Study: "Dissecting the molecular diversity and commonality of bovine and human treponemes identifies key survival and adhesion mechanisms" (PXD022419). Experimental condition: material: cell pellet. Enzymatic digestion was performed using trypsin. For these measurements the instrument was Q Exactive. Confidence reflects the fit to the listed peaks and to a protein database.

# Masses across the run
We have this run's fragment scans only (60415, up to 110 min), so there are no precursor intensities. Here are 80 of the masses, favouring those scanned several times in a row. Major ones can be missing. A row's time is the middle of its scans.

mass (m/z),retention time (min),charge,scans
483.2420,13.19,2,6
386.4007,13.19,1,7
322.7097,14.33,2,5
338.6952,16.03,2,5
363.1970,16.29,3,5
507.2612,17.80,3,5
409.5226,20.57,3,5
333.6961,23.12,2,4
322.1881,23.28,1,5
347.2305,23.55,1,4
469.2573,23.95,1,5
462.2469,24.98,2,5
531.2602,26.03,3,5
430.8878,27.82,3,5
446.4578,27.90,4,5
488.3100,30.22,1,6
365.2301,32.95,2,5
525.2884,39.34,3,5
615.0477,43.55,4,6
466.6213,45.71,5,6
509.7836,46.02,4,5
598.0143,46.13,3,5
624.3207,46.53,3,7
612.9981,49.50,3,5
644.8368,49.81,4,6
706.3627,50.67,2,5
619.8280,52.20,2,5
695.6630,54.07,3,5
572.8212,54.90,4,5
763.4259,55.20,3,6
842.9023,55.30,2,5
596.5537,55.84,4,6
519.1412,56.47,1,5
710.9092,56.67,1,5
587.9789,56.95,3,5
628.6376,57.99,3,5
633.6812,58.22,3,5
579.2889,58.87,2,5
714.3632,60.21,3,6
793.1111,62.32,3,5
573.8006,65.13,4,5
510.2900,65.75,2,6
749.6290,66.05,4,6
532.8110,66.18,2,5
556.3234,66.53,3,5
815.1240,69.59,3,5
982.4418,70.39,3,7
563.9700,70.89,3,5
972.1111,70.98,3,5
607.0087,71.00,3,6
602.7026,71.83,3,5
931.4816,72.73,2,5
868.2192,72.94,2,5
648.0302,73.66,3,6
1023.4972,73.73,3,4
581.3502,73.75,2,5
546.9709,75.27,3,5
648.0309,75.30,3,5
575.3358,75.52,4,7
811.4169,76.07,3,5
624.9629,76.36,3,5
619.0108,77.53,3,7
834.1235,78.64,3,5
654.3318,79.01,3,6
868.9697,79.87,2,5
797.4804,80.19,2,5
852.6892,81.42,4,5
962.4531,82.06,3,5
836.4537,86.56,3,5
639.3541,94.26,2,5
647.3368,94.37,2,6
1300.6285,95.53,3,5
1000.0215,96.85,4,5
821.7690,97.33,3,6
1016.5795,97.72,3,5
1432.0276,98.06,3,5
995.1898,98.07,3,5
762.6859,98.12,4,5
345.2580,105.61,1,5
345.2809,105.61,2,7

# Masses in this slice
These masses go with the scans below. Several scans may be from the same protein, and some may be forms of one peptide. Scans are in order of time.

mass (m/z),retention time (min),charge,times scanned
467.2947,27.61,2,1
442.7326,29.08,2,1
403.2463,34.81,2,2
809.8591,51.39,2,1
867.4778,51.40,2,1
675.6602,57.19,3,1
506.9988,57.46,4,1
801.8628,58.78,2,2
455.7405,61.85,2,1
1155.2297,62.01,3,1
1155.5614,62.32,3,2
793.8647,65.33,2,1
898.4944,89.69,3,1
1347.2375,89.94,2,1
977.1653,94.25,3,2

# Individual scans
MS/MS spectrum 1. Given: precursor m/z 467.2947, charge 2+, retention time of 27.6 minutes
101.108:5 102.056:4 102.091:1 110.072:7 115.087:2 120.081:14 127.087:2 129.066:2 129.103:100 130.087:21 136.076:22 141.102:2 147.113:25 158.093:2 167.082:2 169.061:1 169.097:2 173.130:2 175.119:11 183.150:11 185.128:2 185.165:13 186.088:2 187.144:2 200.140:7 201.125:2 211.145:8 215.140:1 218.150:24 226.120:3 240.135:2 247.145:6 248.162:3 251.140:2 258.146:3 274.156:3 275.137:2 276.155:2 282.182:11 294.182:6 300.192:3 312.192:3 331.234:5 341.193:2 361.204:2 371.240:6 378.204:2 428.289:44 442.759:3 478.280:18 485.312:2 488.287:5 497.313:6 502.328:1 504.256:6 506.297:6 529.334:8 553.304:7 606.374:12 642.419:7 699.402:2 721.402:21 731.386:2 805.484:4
Top hit: KYLTPLAK
P(correct): 0.99
Source protein: Cyclohex-1-ene-1-carbonyl-CoA dehydrogenase (FUT82_13575, A0A0B7GZ80, Treponema phagedenis)
Interpreted peaks:
101.108 5 a1
102.056 4 ?
102.091 1 ?
110.072 7 ?
115.087 2 ?
120.081 14 ?
127.087 2 ?
129.066 2 ?
129.103 100 y1-18
130.087 21 y1-17
136.076 22 Y immonium
141.102 2 ?
147.113 25 y1
158.093 2 ?
167.082 2 ?
169.061 1 ?
169.097 2 ?
173.130 2 ?
175.119 11 ?
183.150 11 ?
185.128 2 ?
185.165 13 ?
186.088 2 ?
187.144 2 ?
200.140 7 y2-18
201.125 2 y2-17
211.145 8 ?
215.140 1 ?
218.150 24 y2
226.120 3 ?
240.135 2 ?
247.145 6 ?
248.162 3 ?
251.140 2 ?
258.146 3 ?
274.156 3 b2-18
275.137 2 b2-17
276.155 2 ?
282.182 11 PLA internal
294.182 6 LTP-18 internal
300.192 3 ?
312.192 3 LTP internal
331.234 5 y3
341.193 2 ?
361.204 2 ?
371.240 6 ?
378.204 2 YLT internal
428.289 44 y4
442.759 3 ?
478.280 18 ?
485.312 2 ?
488.287 5 b4-18
497.313 6 ?
502.328 1 ?
504.256 6 ?
506.297 6 b4
529.334 8 y5
553.304 7 ?
606.374 12 ?
642.419 7 y6
699.402 2 b6-17
721.402 21 ?
731.386 2 ?
805.484 4 y7

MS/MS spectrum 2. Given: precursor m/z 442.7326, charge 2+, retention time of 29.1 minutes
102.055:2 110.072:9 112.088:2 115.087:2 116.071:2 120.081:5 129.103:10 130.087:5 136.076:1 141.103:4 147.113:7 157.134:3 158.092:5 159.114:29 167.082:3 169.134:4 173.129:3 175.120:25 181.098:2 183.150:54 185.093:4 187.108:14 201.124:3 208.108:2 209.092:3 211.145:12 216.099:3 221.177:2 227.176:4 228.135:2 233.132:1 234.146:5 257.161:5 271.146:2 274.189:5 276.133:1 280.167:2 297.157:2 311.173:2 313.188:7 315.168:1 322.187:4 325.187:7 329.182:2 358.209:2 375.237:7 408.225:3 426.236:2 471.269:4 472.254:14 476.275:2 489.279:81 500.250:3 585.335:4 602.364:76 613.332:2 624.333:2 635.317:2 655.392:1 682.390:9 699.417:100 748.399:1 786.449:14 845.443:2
Top hit: M(+15.99)LFQTTK
P(correct): 0.85
Source protein: Cyclohex-1-ene-1-carbonyl-CoA dehydrogenase (FUT82_13575, A0A0B7GZ80, Treponema phagedenis)
Interpreted peaks:
102.055 2 ?
110.072 9 ?
112.088 2 ?
115.087 2 ?
116.071 2 ?
120.081 5 F immonium
129.103 10 y1-18
130.087 5 y1-17
136.076 1 ?
141.103 4 ?
147.113 7 y1
157.134 3 ?
158.092 5 ?
159.114 29 ?
167.082 3 ?
169.134 4 ?
173.129 3 ?
175.120 25 ?
181.098 2 ?
183.150 54 ?
185.093 4 ?
187.108 14 ?
201.124 3 ?
208.108 2 ?
209.092 3 ?
211.145 12 ?
216.099 3 ?
221.177 2 ?
227.176 4 ?
228.135 2 ?
233.132 1 a2
234.146 5 ?
257.161 5 ?
271.146 2 ?
274.189 5 ?
276.133 1 ?
280.167 2 ?
297.157 2 ?
311.173 2 ?
313.188 7 ?
315.168 1 ?
322.187 4 ?
325.187 7 ?
329.182 2 ?
358.209 2 ?
375.237 7 ?
408.225 3 ?
426.236 2 ?
471.269 4 ?
472.254 14 b4-64
476.275 2 ?
489.279 81 ?
500.250 3 ?
585.335 4 ?
602.364 76 ?
613.332 2 ?
624.333 2 y5
635.317 2 ?
655.392 1 ?
682.390 9 ?
699.417 100 ?
748.399 1 ?
786.449 14 ?
845.443 2 ?
Apparently also in the isolation window: VSPLNTVR, charge 2, m/z 443.26; its peaks: y1 175.12, b2 187.11, y2 274.19, y3 375.24, y4 489.28, y5 602.36, y6 699.42, y7 786.45

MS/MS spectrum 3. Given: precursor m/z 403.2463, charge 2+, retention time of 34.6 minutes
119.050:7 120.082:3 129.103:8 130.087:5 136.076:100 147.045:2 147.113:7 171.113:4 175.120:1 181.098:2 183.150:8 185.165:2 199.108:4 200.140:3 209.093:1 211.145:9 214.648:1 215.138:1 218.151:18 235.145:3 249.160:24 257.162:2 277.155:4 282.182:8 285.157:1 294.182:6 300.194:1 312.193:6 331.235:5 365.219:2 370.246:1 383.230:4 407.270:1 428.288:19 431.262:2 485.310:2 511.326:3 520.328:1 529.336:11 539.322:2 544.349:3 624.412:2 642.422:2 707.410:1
Against scan 1, the neutral mass is about 128.10 Da lighter. The peaks in common include that scan's y1, y2, y3, y4, y5 and y6.
Top hit: YLTPLAK
P(correct): 0.99
Source protein: Cyclohex-1-ene-1-carbonyl-CoA dehydrogenase (FUT82_13575, A0A0B7GZ80, Treponema phagedenis)
Interpreted peaks:
119.050 7 ?
120.082 3 ?
129.103 8 y1-18
130.087 5 y1-17
136.076 100 Y immonium
147.045 2 ?
147.113 7 y1
171.113 4 TP-28 internal
175.120 1 ?
181.098 2 TP-18 internal
183.150 8 PL-28 internal
185.165 2 ?
199.108 4 TP internal
200.140 3 y2-18
209.093 1 ?
211.145 9 PL internal
214.648 1 y4^2
215.138 1 LT internal
218.151 18 y2
235.145 3 ?
249.160 24 a2
257.162 2 ?
277.155 4 b2
282.182 8 PLA internal
285.157 1 ?
294.182 6 LTP-18 internal
300.194 1 ?
312.193 6 LTP internal
331.235 5 y3
365.219 2 ?
370.246 1 ?
383.230 4 TPLA internal
407.270 1 ?
428.288 19 y4
431.262 2 ?
485.310 2 ?
511.326 3 y5-18
520.328 1 ?
529.336 11 y5
539.322 2 ?
544.349 3 ?
624.412 2 y6-18
642.422 2 y6
707.410 1 ?

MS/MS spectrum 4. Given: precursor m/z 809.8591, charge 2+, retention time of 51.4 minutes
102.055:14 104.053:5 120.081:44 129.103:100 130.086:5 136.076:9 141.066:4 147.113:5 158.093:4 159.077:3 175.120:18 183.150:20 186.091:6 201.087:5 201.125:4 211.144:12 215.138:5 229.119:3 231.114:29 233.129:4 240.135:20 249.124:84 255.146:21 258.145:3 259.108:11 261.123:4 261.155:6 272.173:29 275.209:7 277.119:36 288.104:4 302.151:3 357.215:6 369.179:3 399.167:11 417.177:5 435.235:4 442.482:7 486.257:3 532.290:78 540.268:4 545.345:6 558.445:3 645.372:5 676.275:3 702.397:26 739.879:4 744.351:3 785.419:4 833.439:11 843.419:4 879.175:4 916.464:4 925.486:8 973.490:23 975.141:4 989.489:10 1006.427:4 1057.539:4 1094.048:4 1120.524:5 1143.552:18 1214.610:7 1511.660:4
Top hit: EFASM(+15.99)GM(+15.99)MGLPYPR
P(correct): 0.95
Source protein: Cyclohex-1-ene-1-carbonyl-CoA dehydrogenase (FUT82_13575, A0A0B7GZ80, Treponema phagedenis)
Interpreted peaks:
102.055 14 a1
104.053 5 M immonium
120.081 44 F immonium
129.103 100 ?
130.086 5 ?
136.076 9 Y immonium
141.066 4 AS-18 internal
147.113 5 ?
158.093 4 y1-17
159.077 3 AS internal
175.120 18 y1
183.150 20 LP-28 internal
186.091 6 ?
201.087 5 ?
201.125 4 ?
211.144 12 LP internal
215.138 5 ?
229.119 3 ?
231.114 29 ?
233.129 4 PY-28 internal
240.135 20 ?
249.124 84 a2
255.146 21 y2-17
258.145 3 ?
259.108 11 b2-18
261.123 4 PY internal
261.155 6 ?
272.173 29 y2
275.209 7 ?
277.119 36 b2
288.104 4 ?
302.151 3 ?
357.215 6 ?
369.179 3 ?
399.167 11 ?
417.177 5 b4-18
435.235 4 y3
442.482 7 ?
486.257 3 ?
532.290 78 y4
540.268 4 ?
545.345 6 ?
558.445 3 ?
645.372 5 y5
676.275 3 ?
702.397 26 y6
739.879 4 ?
744.351 3 ?
785.419 4 ?
833.439 11 y7
843.419 4 ?
879.175 4 ?
916.464 4 ?
925.486 8 ?
973.490 23 y9-64
975.141 4 ?
989.489 10 ?
1006.427 4 ?
1057.539 4 ?
1094.048 4 ?
1120.524 5 ?
1143.552 18 ?
1214.610 7 ?
1511.660 4 ?

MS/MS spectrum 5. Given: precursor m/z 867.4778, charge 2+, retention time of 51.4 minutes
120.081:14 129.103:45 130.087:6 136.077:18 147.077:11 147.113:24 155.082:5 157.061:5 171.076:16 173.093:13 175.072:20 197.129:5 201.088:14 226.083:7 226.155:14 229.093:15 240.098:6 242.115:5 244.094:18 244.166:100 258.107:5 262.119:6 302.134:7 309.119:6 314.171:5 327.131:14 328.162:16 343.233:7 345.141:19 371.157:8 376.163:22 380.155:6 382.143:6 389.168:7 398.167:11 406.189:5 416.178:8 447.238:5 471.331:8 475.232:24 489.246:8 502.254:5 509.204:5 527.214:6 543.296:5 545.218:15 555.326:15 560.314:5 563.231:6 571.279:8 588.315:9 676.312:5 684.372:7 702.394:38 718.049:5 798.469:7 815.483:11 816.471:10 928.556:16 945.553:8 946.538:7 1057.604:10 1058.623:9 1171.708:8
Top hit: SSSTAELIFNNVKVPK
P(correct): 0.99
Source protein: Cyclohex-1-ene-1-carbonyl-CoA dehydrogenase (FUT82_13575, A0A0B7GZ80, Treponema phagedenis)
Interpreted peaks:
120.081 14 F immonium
129.103 45 y1-18
130.087 6 y1-17
136.077 18 ?
147.077 11 a2
147.113 24 y1
155.082 5 ?
157.061 5 b2-18
171.076 16 ?
173.093 13 ?
175.072 20 b2
197.129 5 ?
201.088 14 ?
226.083 7 ?
226.155 14 y2-18
229.093 15 ?
240.098 6 ?
242.115 5 ?
244.094 18 b3-18
244.166 100 y2
258.107 5 ?
262.119 6 ?
302.134 7 TAE internal
309.119 6 ?
314.171 5 AEL internal
327.131 14 ?
328.162 16 NNV internal
343.233 7 y3
345.141 19 b4-18
371.157 8 ?
376.163 22 FNN internal
380.155 6 ?
382.143 6 ?
389.168 7 STAE internal
398.167 11 ?
406.189 5 ?
416.178 8 b5-18
447.238 5 ?
471.331 8 y4
475.232 24 FNNV internal
489.246 8 IFNN internal
502.254 5 ?
509.204 5 ?
527.214 6 ?
543.296 5 ?
545.218 15 b6-18
555.326 15 ?
560.314 5 ?
563.231 6 b6
571.279 8 ?
588.315 9 ?
676.312 5 b7
684.372 7 ?
702.394 38 ?
718.049 5 ?
798.469 7 y7
815.483 11 ?
816.471 10 ?
928.556 16 ?
945.553 8 y8
946.538 7 ?
1057.604 10 ?
1058.623 9 y9
1171.708 8 y10

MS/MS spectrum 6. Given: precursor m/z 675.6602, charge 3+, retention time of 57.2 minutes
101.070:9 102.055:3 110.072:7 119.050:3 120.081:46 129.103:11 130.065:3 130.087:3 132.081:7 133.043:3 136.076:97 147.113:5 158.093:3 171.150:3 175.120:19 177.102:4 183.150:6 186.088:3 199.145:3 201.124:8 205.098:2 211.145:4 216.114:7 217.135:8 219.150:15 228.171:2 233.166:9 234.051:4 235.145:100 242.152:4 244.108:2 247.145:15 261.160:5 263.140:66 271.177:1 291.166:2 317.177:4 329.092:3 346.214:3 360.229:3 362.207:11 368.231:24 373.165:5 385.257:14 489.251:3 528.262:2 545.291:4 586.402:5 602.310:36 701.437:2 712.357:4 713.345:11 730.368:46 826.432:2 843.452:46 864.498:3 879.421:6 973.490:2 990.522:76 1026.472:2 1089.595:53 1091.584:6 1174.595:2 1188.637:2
Top hit: GWQGFEFGDHYDKLGIR
P(correct): 0.90
Source protein: Cyclohex-1-ene-1-carbonyl-CoA dehydrogenase (FUT82_13575, A0A0B7GZ80, Treponema phagedenis)
Interpreted peaks:
101.070 9 Q immonium
102.055 3 E immonium
110.072 7 H immonium
119.050 3 ?
120.081 46 F immonium
129.103 11 ?
130.065 3 ?
130.087 3 ?
132.081 7 ?
133.043 3 ?
136.076 97 Y immonium
147.113 5 ?
158.093 3 y1-17
171.150 3 ?
175.120 19 y1
177.102 4 ?
183.150 6 ?
186.088 3 ?
199.145 3 ?
201.124 8 ?
205.098 2 ?
211.145 4 ?
216.114 7 a2
217.135 8 ?
219.150 15 ?
228.171 2 ?
233.166 9 ?
234.051 4 ?
235.145 100 ?
242.152 4 ?
244.108 2 b2
247.145 15 ?
261.160 5 ?
263.140 66 ?
271.177 1 y2-17
291.166 2 ?
317.177 4 ?
329.092 3 ?
346.214 3 ?
360.229 3 ?
362.207 11 ?
368.231 24 ?
373.165 5 ?
385.257 14 ?
489.251 3 ?
528.262 2 ?
545.291 4 ?
586.402 5 y5
602.310 36 ?
701.437 2 y6
712.357 4 ?
713.345 11 ?
730.368 46 ?
826.432 2 ?
843.452 46 ?
864.498 3 y7
879.421 6 ?
973.490 2 ?
990.522 76 ?
1026.472 2 ?
1089.595 53 ?
1091.584 6 ?
1174.595 2 ?
1188.637 2 ?
Apparently also in the isolation window: YVVFLQGC(+57.02)PLR, charge 2, m/z 676.36; its peaks: b2 263.14, b3 362.21, y3 385.26, y4 545.29, y5 602.31, y6 730.37, y7 843.45, y8 990.52, y9 1089.60

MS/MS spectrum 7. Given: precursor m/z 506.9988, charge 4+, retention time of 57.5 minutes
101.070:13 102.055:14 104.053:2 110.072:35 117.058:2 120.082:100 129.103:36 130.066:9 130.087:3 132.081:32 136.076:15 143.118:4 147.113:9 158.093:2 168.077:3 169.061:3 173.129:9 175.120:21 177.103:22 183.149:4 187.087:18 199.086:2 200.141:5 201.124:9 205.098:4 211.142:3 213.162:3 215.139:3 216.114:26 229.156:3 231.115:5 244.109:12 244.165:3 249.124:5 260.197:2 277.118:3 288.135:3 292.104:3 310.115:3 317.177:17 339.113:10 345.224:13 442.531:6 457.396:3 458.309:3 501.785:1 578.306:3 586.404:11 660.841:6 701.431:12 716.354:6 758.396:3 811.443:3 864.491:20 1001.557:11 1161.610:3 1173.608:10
Same neutral mass as scan 6, at another charge and at about the same time. Shared peaks include that scan's b2, y1, y5, y6 and y7.
Top hit: GWQGFEFGDHYDKLGIR
P(correct): 0.99
Source protein: Cyclohex-1-ene-1-carbonyl-CoA dehydrogenase (FUT82_13575, A0A0B7GZ80, Treponema phagedenis)
Interpreted peaks:
101.070 13 Q immonium
102.055 14 E immonium
104.053 2 ?
110.072 35 H immonium
117.058 2 ?
120.082 100 F immonium
129.103 36 ?
130.066 9 ?
130.087 3 ?
132.081 32 ?
136.076 15 Y immonium
143.118 4 ?
147.113 9 ?
158.093 2 y1-17
168.077 3 ?
169.061 3 ?
173.129 9 ?
175.120 21 y1
177.103 22 GF-28 internal
183.149 4 ?
187.087 18 ?
199.086 2 ?
200.141 5 ?
201.124 9 ?
205.098 4 GF internal
211.142 3 ?
213.162 3 ?
215.139 3 ?
216.114 26 a2
229.156 3 ?
231.115 5 ?
244.109 12 b2
244.165 3 ?
249.124 5 FE-28 internal
260.197 2 ?
277.118 3 FE internal
288.135 3 ?
292.104 3 ?
310.115 3 GDH internal
317.177 17 ?
339.113 10 ?
345.224 13 y3
442.531 6 ?
457.396 3 ?
458.309 3 y4
501.785 1 ?
578.306 3 y10-18^2
586.404 11 y5
660.841 6 y11^2
701.431 12 y6
716.354 6 y12-18^2
758.396 3 ?
811.443 3 ?
864.491 20 y7
1001.557 11 y8
1161.610 3 ?
1173.608 10 y10

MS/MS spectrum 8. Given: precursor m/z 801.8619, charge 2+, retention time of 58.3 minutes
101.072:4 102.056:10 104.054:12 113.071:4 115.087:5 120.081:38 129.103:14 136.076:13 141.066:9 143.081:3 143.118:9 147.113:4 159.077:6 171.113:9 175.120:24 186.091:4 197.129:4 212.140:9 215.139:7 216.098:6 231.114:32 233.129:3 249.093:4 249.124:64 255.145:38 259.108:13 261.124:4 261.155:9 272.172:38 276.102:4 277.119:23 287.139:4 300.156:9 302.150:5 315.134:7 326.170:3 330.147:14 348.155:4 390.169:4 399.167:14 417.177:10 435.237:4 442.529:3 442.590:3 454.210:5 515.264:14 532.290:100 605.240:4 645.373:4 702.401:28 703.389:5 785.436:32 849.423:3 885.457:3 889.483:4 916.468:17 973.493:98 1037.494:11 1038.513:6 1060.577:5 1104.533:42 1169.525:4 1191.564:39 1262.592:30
Relative to scan 4, the neutral mass is about 15.99 Da lighter. Recurring here: scan 4's b2, y1, y2, y3, y4, y5 and y6.
Top hit: EFASMGMM(+15.99)GLPYPR
P(correct): 0.85
Competing matches: EFASMGM(+15.99)MGLPYPR (prob. 0.15)
Source protein: Cyclohex-1-ene-1-carbonyl-CoA dehydrogenase (FUT82_13575, A0A0B7GZ80, Treponema phagedenis)
Interpreted peaks (best match):
101.072 4 ?
102.056 10 a1
104.054 12 M immonium
113.071 4 ?
115.087 5 ?
120.081 38 F immonium
129.103 14 ?
136.076 13 Y immonium
141.066 9 AS-18 internal
143.081 3 ?
143.118 9 GL-28 internal
147.113 4 ?
159.077 6 AS internal
171.113 9 GL internal
175.120 24 y1
186.091 4 ?
197.129 4 ?
212.140 9 ?
215.139 7 ?
216.098 6 ?
231.114 32 ?
233.129 3 PY-28 internal
249.093 4 ?
249.124 64 a2
255.145 38 y2-17
259.108 13 b2-18
261.124 4 PY internal
261.155 9 ?
272.172 38 y2
276.102 4 SMG internal
277.119 23 b2
287.139 4 ?
300.156 9 ?
302.150 5 ?
315.134 7 ?
326.170 3 ?
330.147 14 b3-18
348.155 4 b3
390.169 4 ?
399.167 14 ?
417.177 10 b4-18
435.237 4 y3
442.529 3 ?
442.590 3 ?
454.210 5 ?
515.264 14 y4-17
532.290 100 y4
605.240 4 b6-18
645.373 4 y5
702.401 28 y6
703.389 5 ?
785.436 32 y7-64
849.423 3 y7
885.457 3 ?
889.483 4 ?
916.468 17 y8-64
973.493 98 y9-64
1037.494 11 y9
1038.513 6 ?
1060.577 5 ?
1104.533 42 y10-64
1169.525 4 ?
1191.564 39 y11-64
1262.592 30 ?

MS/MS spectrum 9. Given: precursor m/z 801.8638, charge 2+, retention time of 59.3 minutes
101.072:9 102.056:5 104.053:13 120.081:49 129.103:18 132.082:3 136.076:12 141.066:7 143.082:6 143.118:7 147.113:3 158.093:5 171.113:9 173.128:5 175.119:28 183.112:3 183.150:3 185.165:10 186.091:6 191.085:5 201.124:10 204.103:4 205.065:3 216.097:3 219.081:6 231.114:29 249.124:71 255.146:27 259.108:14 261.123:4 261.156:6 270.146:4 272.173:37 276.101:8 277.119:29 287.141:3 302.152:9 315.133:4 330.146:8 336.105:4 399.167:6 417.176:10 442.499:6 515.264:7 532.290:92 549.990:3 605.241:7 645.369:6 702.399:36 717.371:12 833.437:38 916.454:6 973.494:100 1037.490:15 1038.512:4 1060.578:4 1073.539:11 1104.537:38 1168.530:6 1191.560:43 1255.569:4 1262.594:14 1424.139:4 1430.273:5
Same precursor as scan 8. A modification may sit on another residue here, which would move the fragments between the two sites. Recurring here: scan 8's b2, y1, y2, y4, y5, y6 and y9.
Top hit: EFASMGM(+15.99)MGLPYPR
P(correct): 0.99
Source protein: Cyclohex-1-ene-1-carbonyl-CoA dehydrogenase (FUT82_13575, A0A0B7GZ80, Treponema phagedenis)
Interpreted peaks:
101.072 9 ?
102.056 5 a1
104.053 13 M immonium
120.081 49 F immonium
129.103 18 ?
132.082 3 ?
136.076 12 Y immonium
141.066 7 ?
143.082 6 ?
143.118 7 GL-28 internal
147.113 3 ?
158.093 5 y1-17
171.113 9 GL internal
173.128 5 ?
175.119 28 y1
183.112 3 ?
183.150 3 ?
185.165 10 ?
186.091 6 ?
191.085 5 SM-28 internal
201.124 10 ?
204.103 4 ?
205.065 3 GM(+15.99) internal
216.097 3 ?
219.081 6 SM internal
231.114 29 ?
249.124 71 a2
255.146 27 y2-17
259.108 14 b2-18
261.123 4 PY internal
261.156 6 ?
270.146 4 ?
272.173 37 y2
276.101 8 SMG internal
277.119 29 b2
287.141 3 ?
302.152 9 MGL internal
315.133 4 ?
330.146 8 b3-18
336.105 4 MGM(+15.99) internal
399.167 6 ?
417.176 10 b4-18
442.499 6 ?
515.264 7 y4-17
532.290 92 y4
549.990 3 ?
605.241 7 b6-18
645.369 6 y5
702.399 36 y6
717.371 12 ?
833.437 38 y7
916.454 6 ?
973.494 100 y9-64
1037.490 15 y9
1038.512 4 ?
1060.578 4 ?
1073.539 11 ?
1104.537 38 y10-64
1168.530 6 y10
1191.560 43 ?
1255.569 4 y11
1262.594 14 ?
1424.139 4 ?
1430.273 5 ?

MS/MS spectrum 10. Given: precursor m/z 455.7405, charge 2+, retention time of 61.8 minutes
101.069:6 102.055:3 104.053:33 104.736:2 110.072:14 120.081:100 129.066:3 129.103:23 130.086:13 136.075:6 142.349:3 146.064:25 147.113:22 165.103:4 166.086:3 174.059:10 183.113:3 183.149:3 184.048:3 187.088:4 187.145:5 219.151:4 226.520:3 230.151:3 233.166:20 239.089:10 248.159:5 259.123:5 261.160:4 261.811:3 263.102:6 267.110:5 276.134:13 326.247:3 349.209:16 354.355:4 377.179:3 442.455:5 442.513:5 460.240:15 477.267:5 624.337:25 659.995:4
Top hit: (+42.01)-MLFQTTK
P(correct): 0.99
Source protein: Cyclohex-1-ene-1-carbonyl-CoA dehydrogenase (FUT82_13575, A0A0B7GZ80, Treponema phagedenis)
Interpreted peaks:
101.069 6 ?
102.055 3 ?
104.053 33 M immonium
104.736 2 ?
110.072 14 ?
120.081 100 F immonium
129.066 3 ?
129.103 23 y1-18
130.086 13 y1-17
136.075 6 ?
142.349 3 ?
146.064 25 a1
147.113 22 y1
165.103 4 ?
166.086 3 ?
174.059 10 b1
183.113 3 ?
183.149 3 ?
184.048 3 ?
187.088 4 ?
187.145 5 ?
219.151 4 ?
226.520 3 ?
230.151 3 y2-18
233.166 20 LF-28 internal
239.089 10 ?
248.159 5 y2
259.123 5 ?
261.160 4 LF internal
261.811 3 ?
263.102 6 ?
267.110 5 ?
276.134 13 FQ internal
326.247 3 ?
349.209 16 y3
354.355 4 ?
377.179 3 ?
442.455 5 ?
442.513 5 ?
460.240 15 y4-17
477.267 5 y4
624.337 25 y5
659.995 4 ?

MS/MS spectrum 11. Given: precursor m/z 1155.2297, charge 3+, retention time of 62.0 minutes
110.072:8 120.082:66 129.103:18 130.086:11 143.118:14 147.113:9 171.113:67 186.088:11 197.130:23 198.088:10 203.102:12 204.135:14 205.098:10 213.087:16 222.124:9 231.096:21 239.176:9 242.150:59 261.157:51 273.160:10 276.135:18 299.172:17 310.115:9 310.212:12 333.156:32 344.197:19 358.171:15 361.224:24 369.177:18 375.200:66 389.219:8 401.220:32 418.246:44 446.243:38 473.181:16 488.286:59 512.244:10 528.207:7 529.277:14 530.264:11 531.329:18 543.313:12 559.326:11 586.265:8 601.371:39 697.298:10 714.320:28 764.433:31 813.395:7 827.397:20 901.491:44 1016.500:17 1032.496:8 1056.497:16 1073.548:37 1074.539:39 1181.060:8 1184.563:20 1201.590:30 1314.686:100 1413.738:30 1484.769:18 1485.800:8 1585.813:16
Top hit: IGAFGLTEENAGSDAGGTETTAVLQGDHYILNGGK
P(correct): 0.99
Source protein: Cyclohex-1-ene-1-carbonyl-CoA dehydrogenase (FUT82_13575, A0A0B7GZ80, Treponema phagedenis)
Interpreted peaks:
110.072 8 H immonium
120.082 66 F immonium
129.103 18 y1-18
130.086 11 y1-17
143.118 14 a2
147.113 9 y1
171.113 67 b2
186.088 11 NA internal
197.130 23 ?
198.088 10 ?
203.102 12 TT internal
204.135 14 y2
205.098 10 FG internal
213.087 16 ?
222.124 9 ?
231.096 21 ?
239.176 9 ?
242.150 59 b3
261.157 51 y3
273.160 10 ?
276.135 18 GAF internal
299.172 17 LQG internal
310.115 9 GDH internal
310.212 12 ?
333.156 32 GAFG internal
344.197 19 ?
358.171 15 y4-17
361.224 24 a4
369.177 18 ?
375.200 66 y4
389.219 8 b4
401.220 32 ?
418.246 44 a5
446.243 38 b5
473.181 16 GDHY internal
488.286 59 y5
512.244 10 ?
528.207 7 ?
529.277 14 ?
530.264 11 ?
531.329 18 a6
543.313 12 ?
559.326 11 b6
586.265 8 ?
601.371 39 y6
697.298 10 ?
714.320 28 ?
764.433 31 y7
813.395 7 ?
827.397 20 ?
901.491 44 y8
1016.500 17 y9
1032.496 8 b10
1056.497 16 y10-17
1073.548 37 y10
1074.539 39 ?
1181.060 8 y24^2
1184.563 20 y11-17
1201.590 30 y11
1314.686 100 y12
1413.738 30 y13
1484.769 18 y14
1485.800 8 ?
1585.813 16 y15

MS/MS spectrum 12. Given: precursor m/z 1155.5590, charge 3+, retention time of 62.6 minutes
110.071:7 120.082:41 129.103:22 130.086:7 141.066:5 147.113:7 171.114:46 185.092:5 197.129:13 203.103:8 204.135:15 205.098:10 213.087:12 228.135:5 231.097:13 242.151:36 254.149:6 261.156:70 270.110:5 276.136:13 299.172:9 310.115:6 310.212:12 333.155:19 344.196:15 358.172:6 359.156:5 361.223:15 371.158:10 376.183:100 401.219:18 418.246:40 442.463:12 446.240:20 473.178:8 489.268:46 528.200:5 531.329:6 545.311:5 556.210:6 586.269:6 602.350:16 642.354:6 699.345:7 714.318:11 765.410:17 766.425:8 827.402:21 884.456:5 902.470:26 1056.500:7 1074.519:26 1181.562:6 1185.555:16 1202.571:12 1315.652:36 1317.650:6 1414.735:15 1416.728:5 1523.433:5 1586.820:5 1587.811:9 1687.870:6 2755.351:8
Compared with scan 11, this peptide measures about 0.99 Da heavier. Shared peaks include that scan's b2, b3, b5, y1, y2 and y3. Moved by the same mass: scan 11's y4 to 376.18, y5 to 489.27, y6 to 602.35, y7 to 765.41, y8 to 902.47.
Top hit: IGAFGLTEENAGSDAGGTETTAVLQGDHYILN(+0.98)GGK
P(correct): 0.99
Source protein: Cyclohex-1-ene-1-carbonyl-CoA dehydrogenase (FUT82_13575, A0A0B7GZ80, Treponema phagedenis)
Interpreted peaks:
110.071 7 H immonium
120.082 41 F immonium
129.103 22 y1-18
130.086 7 y1-17
141.066 5 ?
147.113 7 y1
171.114 46 b2
185.092 5 TT-18 internal
197.129 13 ?
203.103 8 TT internal
204.135 15 y2
205.098 10 FG internal
213.087 12 TE-18 internal
228.135 5 ?
231.097 13 TE internal
242.151 36 b3
254.149 6 ?
261.156 70 y3
270.110 5 ?
276.136 13 GAF internal
299.172 9 LQG internal
310.115 6 GDH internal
310.212 12 ?
333.155 19 GAFG internal
344.196 15 ?
358.172 6 y4-18
359.156 5 y4-17
361.223 15 ?
371.158 10 ?
376.183 100 y4
401.219 18 ?
418.246 40 a5
442.463 12 ?
446.240 20 b5
473.178 8 GDHY internal
489.268 46 y5
528.200 5 ?
531.329 6 ?
545.311 5 ?
556.210 6 ?
586.269 6 ?
602.350 16 y6
642.354 6 b7-18
699.345 7 ?
714.318 11 ?
765.410 17 y7
766.425 8 ?
827.402 21 ?
884.456 5 ?
902.470 26 y8
1056.500 7 y10-18
1074.519 26 y10
1181.562 6 y24^2
1185.555 16 y11-17
1202.571 12 y11
1315.652 36 y12
1317.650 6 ?
1414.735 15 y13
1416.728 5 ?
1523.433 5 ?
1586.820 5 y15
1587.811 9 y15+i
1687.870 6 y16
2755.351 8 ?

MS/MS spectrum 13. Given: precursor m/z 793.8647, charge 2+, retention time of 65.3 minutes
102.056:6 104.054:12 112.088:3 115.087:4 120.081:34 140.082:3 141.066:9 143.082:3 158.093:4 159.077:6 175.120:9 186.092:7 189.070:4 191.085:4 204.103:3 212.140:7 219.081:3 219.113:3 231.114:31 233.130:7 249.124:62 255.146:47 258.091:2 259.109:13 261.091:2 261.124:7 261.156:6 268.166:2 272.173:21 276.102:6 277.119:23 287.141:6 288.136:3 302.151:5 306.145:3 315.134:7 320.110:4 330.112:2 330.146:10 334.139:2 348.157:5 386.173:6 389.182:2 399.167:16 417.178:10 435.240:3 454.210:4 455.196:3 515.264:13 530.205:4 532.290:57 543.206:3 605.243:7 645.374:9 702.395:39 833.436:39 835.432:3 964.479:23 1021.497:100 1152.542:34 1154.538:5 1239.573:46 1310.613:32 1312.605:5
Against scan 8, this peptide measures about 15.99 Da lighter. The peaks in common include that scan's b2, b3, y1, y2, y3, y4, y5 and y6. Moved by the same mass: scan 8's y7 to 833.44, y9 to 1021.50.
Top hit: EFASMGMMGLPYPR
P(correct): 0.99
Source protein: Cyclohex-1-ene-1-carbonyl-CoA dehydrogenase (FUT82_13575, A0A0B7GZ80, Treponema phagedenis)
Interpreted peaks:
102.056 6 a1
104.054 12 M immonium
112.088 3 R-17 immonium
115.087 4 ?
120.081 34 F immonium
140.082 3 ?
141.066 9 AS-18 internal
143.082 3 ?
158.093 4 y1-17
159.077 6 AS internal
175.120 9 y1
186.092 7 ?
189.070 4 MG internal
191.085 4 SM-28 internal
204.103 3 ?
212.140 7 ?
219.081 3 SM internal
219.113 3 FA internal
231.114 31 ?
233.130 7 PY-28 internal
249.124 62 a2
255.146 47 y2-17
258.091 2 SMG-18 internal
259.109 13 b2-18
261.091 2 ?
261.124 7 PY internal
261.156 6 ?
268.166 2 GLP internal
272.173 21 y2
276.102 6 SMG internal
277.119 23 b2
287.141 6 ?
288.136 3 FAS-18 internal
302.151 5 ?
306.145 3 FAS internal
315.134 7 ?
320.110 4 MGM internal
330.112 2 ?
330.146 10 b3-18
334.139 2 ?
348.157 5 b3
386.173 6 ?
389.182 2 ?
399.167 16 ?
417.178 10 b4-18
435.240 3 y3
454.210 4 ?
455.196 3 ?
515.264 13 y4-17
530.205 4 ?
532.290 57 y4
543.206 3 ?
605.243 7 b6-18
645.374 9 y5
702.395 39 y6
833.436 39 y7
835.432 3 ?
964.479 23 y8
1021.497 100 y9
1152.542 34 y10
1154.538 5 ?
1239.573 46 y11
1310.613 32 y12
1312.605 5 ?

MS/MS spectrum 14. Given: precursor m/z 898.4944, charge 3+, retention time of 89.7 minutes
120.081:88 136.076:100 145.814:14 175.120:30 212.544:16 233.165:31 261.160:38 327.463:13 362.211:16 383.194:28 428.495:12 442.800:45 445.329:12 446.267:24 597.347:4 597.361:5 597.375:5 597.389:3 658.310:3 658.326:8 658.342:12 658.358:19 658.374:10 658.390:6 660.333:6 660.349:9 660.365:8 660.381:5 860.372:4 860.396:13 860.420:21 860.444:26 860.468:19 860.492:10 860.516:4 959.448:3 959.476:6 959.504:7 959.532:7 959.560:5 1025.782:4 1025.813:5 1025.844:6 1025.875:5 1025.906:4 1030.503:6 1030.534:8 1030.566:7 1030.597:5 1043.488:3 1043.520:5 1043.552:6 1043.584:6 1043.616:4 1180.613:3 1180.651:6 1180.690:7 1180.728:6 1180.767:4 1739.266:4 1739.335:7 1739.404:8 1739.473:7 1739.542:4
Top hit: IFITNAPVADIYVVFAVTTPDIGTR
P(correct): 0.90
Source protein: Cyclohex-1-ene-1-carbonyl-CoA dehydrogenase (FUT82_13575, A0A0B7GZ80, Treponema phagedenis)
Interpreted peaks:
120.081 88 F immonium
136.076 100 Y immonium
145.814 14 ?
175.120 30 y1
212.544 16 ?
233.165 31 a2
261.160 38 b2
327.463 13 ?
362.211 16 ?
383.194 28 PVAD internal
428.495 12 ?
442.800 45 ?
445.329 12 ?
446.267 24 y4
597.347 4 ?
597.361 5 ?
597.375 5 ?
597.389 3 ?
658.310 3 ?
658.326 8 ?
658.342 12 ?
658.358 19 y6
658.374 10 ?
658.390 6 ?
660.333 6 ?
660.349 9 ?
660.365 8 b6
660.381 5 ?
860.372 4 ?
860.396 13 ?
860.420 21 ?
860.444 26 y8
860.468 19 ?
860.492 10 ?
860.516 4 ?
959.448 3 ?
959.476 6 ?
959.504 7 y9
959.532 7 ?
959.560 5 ?
1025.782 4 ?
1025.813 5 ?
1025.844 6 ?
1025.875 5 ?
1025.906 4 ?
1030.503 6 ?
1030.534 8 ?
1030.566 7 y10
1030.597 5 ?
1043.488 3 ?
1043.520 5 ?
1043.552 6 ?
1043.584 6 ?
1043.616 4 ?
1180.613 3 ?
1180.651 6 ?
1180.690 7 ?
1180.728 6 ?
1180.767 4 ?
1739.266 4 ?
1739.335 7 ?
1739.404 8 ?
1739.473 7 ?
1739.542 4 ?

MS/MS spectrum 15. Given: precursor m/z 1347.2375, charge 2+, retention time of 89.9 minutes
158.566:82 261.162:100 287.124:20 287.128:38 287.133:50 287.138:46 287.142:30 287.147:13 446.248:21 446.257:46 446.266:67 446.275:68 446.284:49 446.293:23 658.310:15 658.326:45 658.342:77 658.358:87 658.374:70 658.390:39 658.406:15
The same neutral mass as scan 14, at another charge and at about the same time. Recurring here: that scan's b2, y4 and y6.
Top hit: IFITNAPVADIYVVFAVTTPDIGTR
P(correct): 0.60
Source protein: Cyclohex-1-ene-1-carbonyl-CoA dehydrogenase (FUT82_13575, A0A0B7GZ80, Treponema phagedenis), if the peptide is right
Interpreted peaks:
158.566 82 ?
261.162 100 b2
287.124 20 ?
287.128 38 ?
287.133 50 TNA internal
287.138 46 ?
287.142 30 ?
287.147 13 ?
446.248 21 ?
446.257 46 ?
446.266 67 ?
446.275 68 y4
446.284 49 ?
446.293 23 ?
658.310 15 ?
658.326 45 ?
658.342 77 ?
658.358 87 y6
658.374 70 ?
658.390 39 ?
658.406 15 ?

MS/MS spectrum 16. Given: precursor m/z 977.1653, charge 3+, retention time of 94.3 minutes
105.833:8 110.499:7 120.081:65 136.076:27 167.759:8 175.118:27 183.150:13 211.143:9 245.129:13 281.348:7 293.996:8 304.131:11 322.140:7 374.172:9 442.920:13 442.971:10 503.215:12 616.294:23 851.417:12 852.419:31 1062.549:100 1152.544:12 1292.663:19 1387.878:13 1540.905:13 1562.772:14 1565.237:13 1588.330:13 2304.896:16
Top hit: not identified

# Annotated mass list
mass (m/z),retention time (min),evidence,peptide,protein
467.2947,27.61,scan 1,KYLTPLAK,Cyclohex-1-ene-1-carbonyl-CoA dehydrogenase (A0A0B7GZ80)
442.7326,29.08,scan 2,M(+15.99)LFQTTK,Cyclohex-1-ene-1-carbonyl-CoA dehydrogenase (A0A0B7GZ80)
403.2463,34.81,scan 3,YLTPLAK,Cyclohex-1-ene-1-carbonyl-CoA dehydrogenase (A0A0B7GZ80)
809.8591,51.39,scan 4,EFASM(+15.99)GM(+15.99)MGLPYPR,Cyclohex-1-ene-1-carbonyl-CoA dehydrogenase (A0A0B7GZ80)
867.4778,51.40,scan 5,SSSTAELIFNNVKVPK,Cyclohex-1-ene-1-carbonyl-CoA dehydrogenase (A0A0B7GZ80)
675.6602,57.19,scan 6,GWQGFEFGDHYDKLGIR,Cyclohex-1-ene-1-carbonyl-CoA dehydrogenase (A0A0B7GZ80)
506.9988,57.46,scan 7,GWQGFEFGDHYDKLGIR,Cyclohex-1-ene-1-carbonyl-CoA dehydrogenase (A0A0B7GZ80)
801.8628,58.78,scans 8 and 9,EFASMGM(+15.99)MGLPYPR,Cyclohex-1-ene-1-carbonyl-CoA dehydrogenase (A0A0B7GZ80)
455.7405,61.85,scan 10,(+42.01)-MLFQTTK,Cyclohex-1-ene-1-carbonyl-CoA dehydrogenase (A0A0B7GZ80)
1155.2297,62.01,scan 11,IGAFGLTEENAGSDAGGTETTAVLQGDHYILNGGK,Cyclohex-1-ene-1-carbonyl-CoA dehydrogenase (A0A0B7GZ80)
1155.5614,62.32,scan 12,IGAFGLTEENAGSDAGGTETTAVLQGDHYILN(+0.98)GGK,Cyclohex-1-ene-1-carbonyl-CoA dehydrogenase (A0A0B7GZ80)
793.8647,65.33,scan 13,EFASMGMMGLPYPR,Cyclohex-1-ene-1-carbonyl-CoA dehydrogenase (A0A0B7GZ80)
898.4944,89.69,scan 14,IFITNAPVADIYVVFAVTTPDIGTR,Cyclohex-1-ene-1-carbonyl-CoA dehydrogenase (A0A0B7GZ80)
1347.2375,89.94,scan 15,IFITNAPVADIYVVFAVTTPDIGTR (uncertain),"Cyclohex-1-ene-1-carbonyl-CoA dehydrogenase (A0A0B7GZ80), if the peptide is right"
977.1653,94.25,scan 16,no label,-

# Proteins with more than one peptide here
- Scans 1, 2, 3, 4, 5, 6, 7, 8, 9, 10, 11, 12, 13 and 14: 8 peptides of Cyclohex-1-ene-1-carbonyl-CoA dehydrogenase (FUT82_13575, A0A0B7GZ80, Treponema phagedenis). These scans cover residues 1-7, 44-57, 109-116, 120-179 and 189-221 of its 643 residues. Scan 15 may belong here too.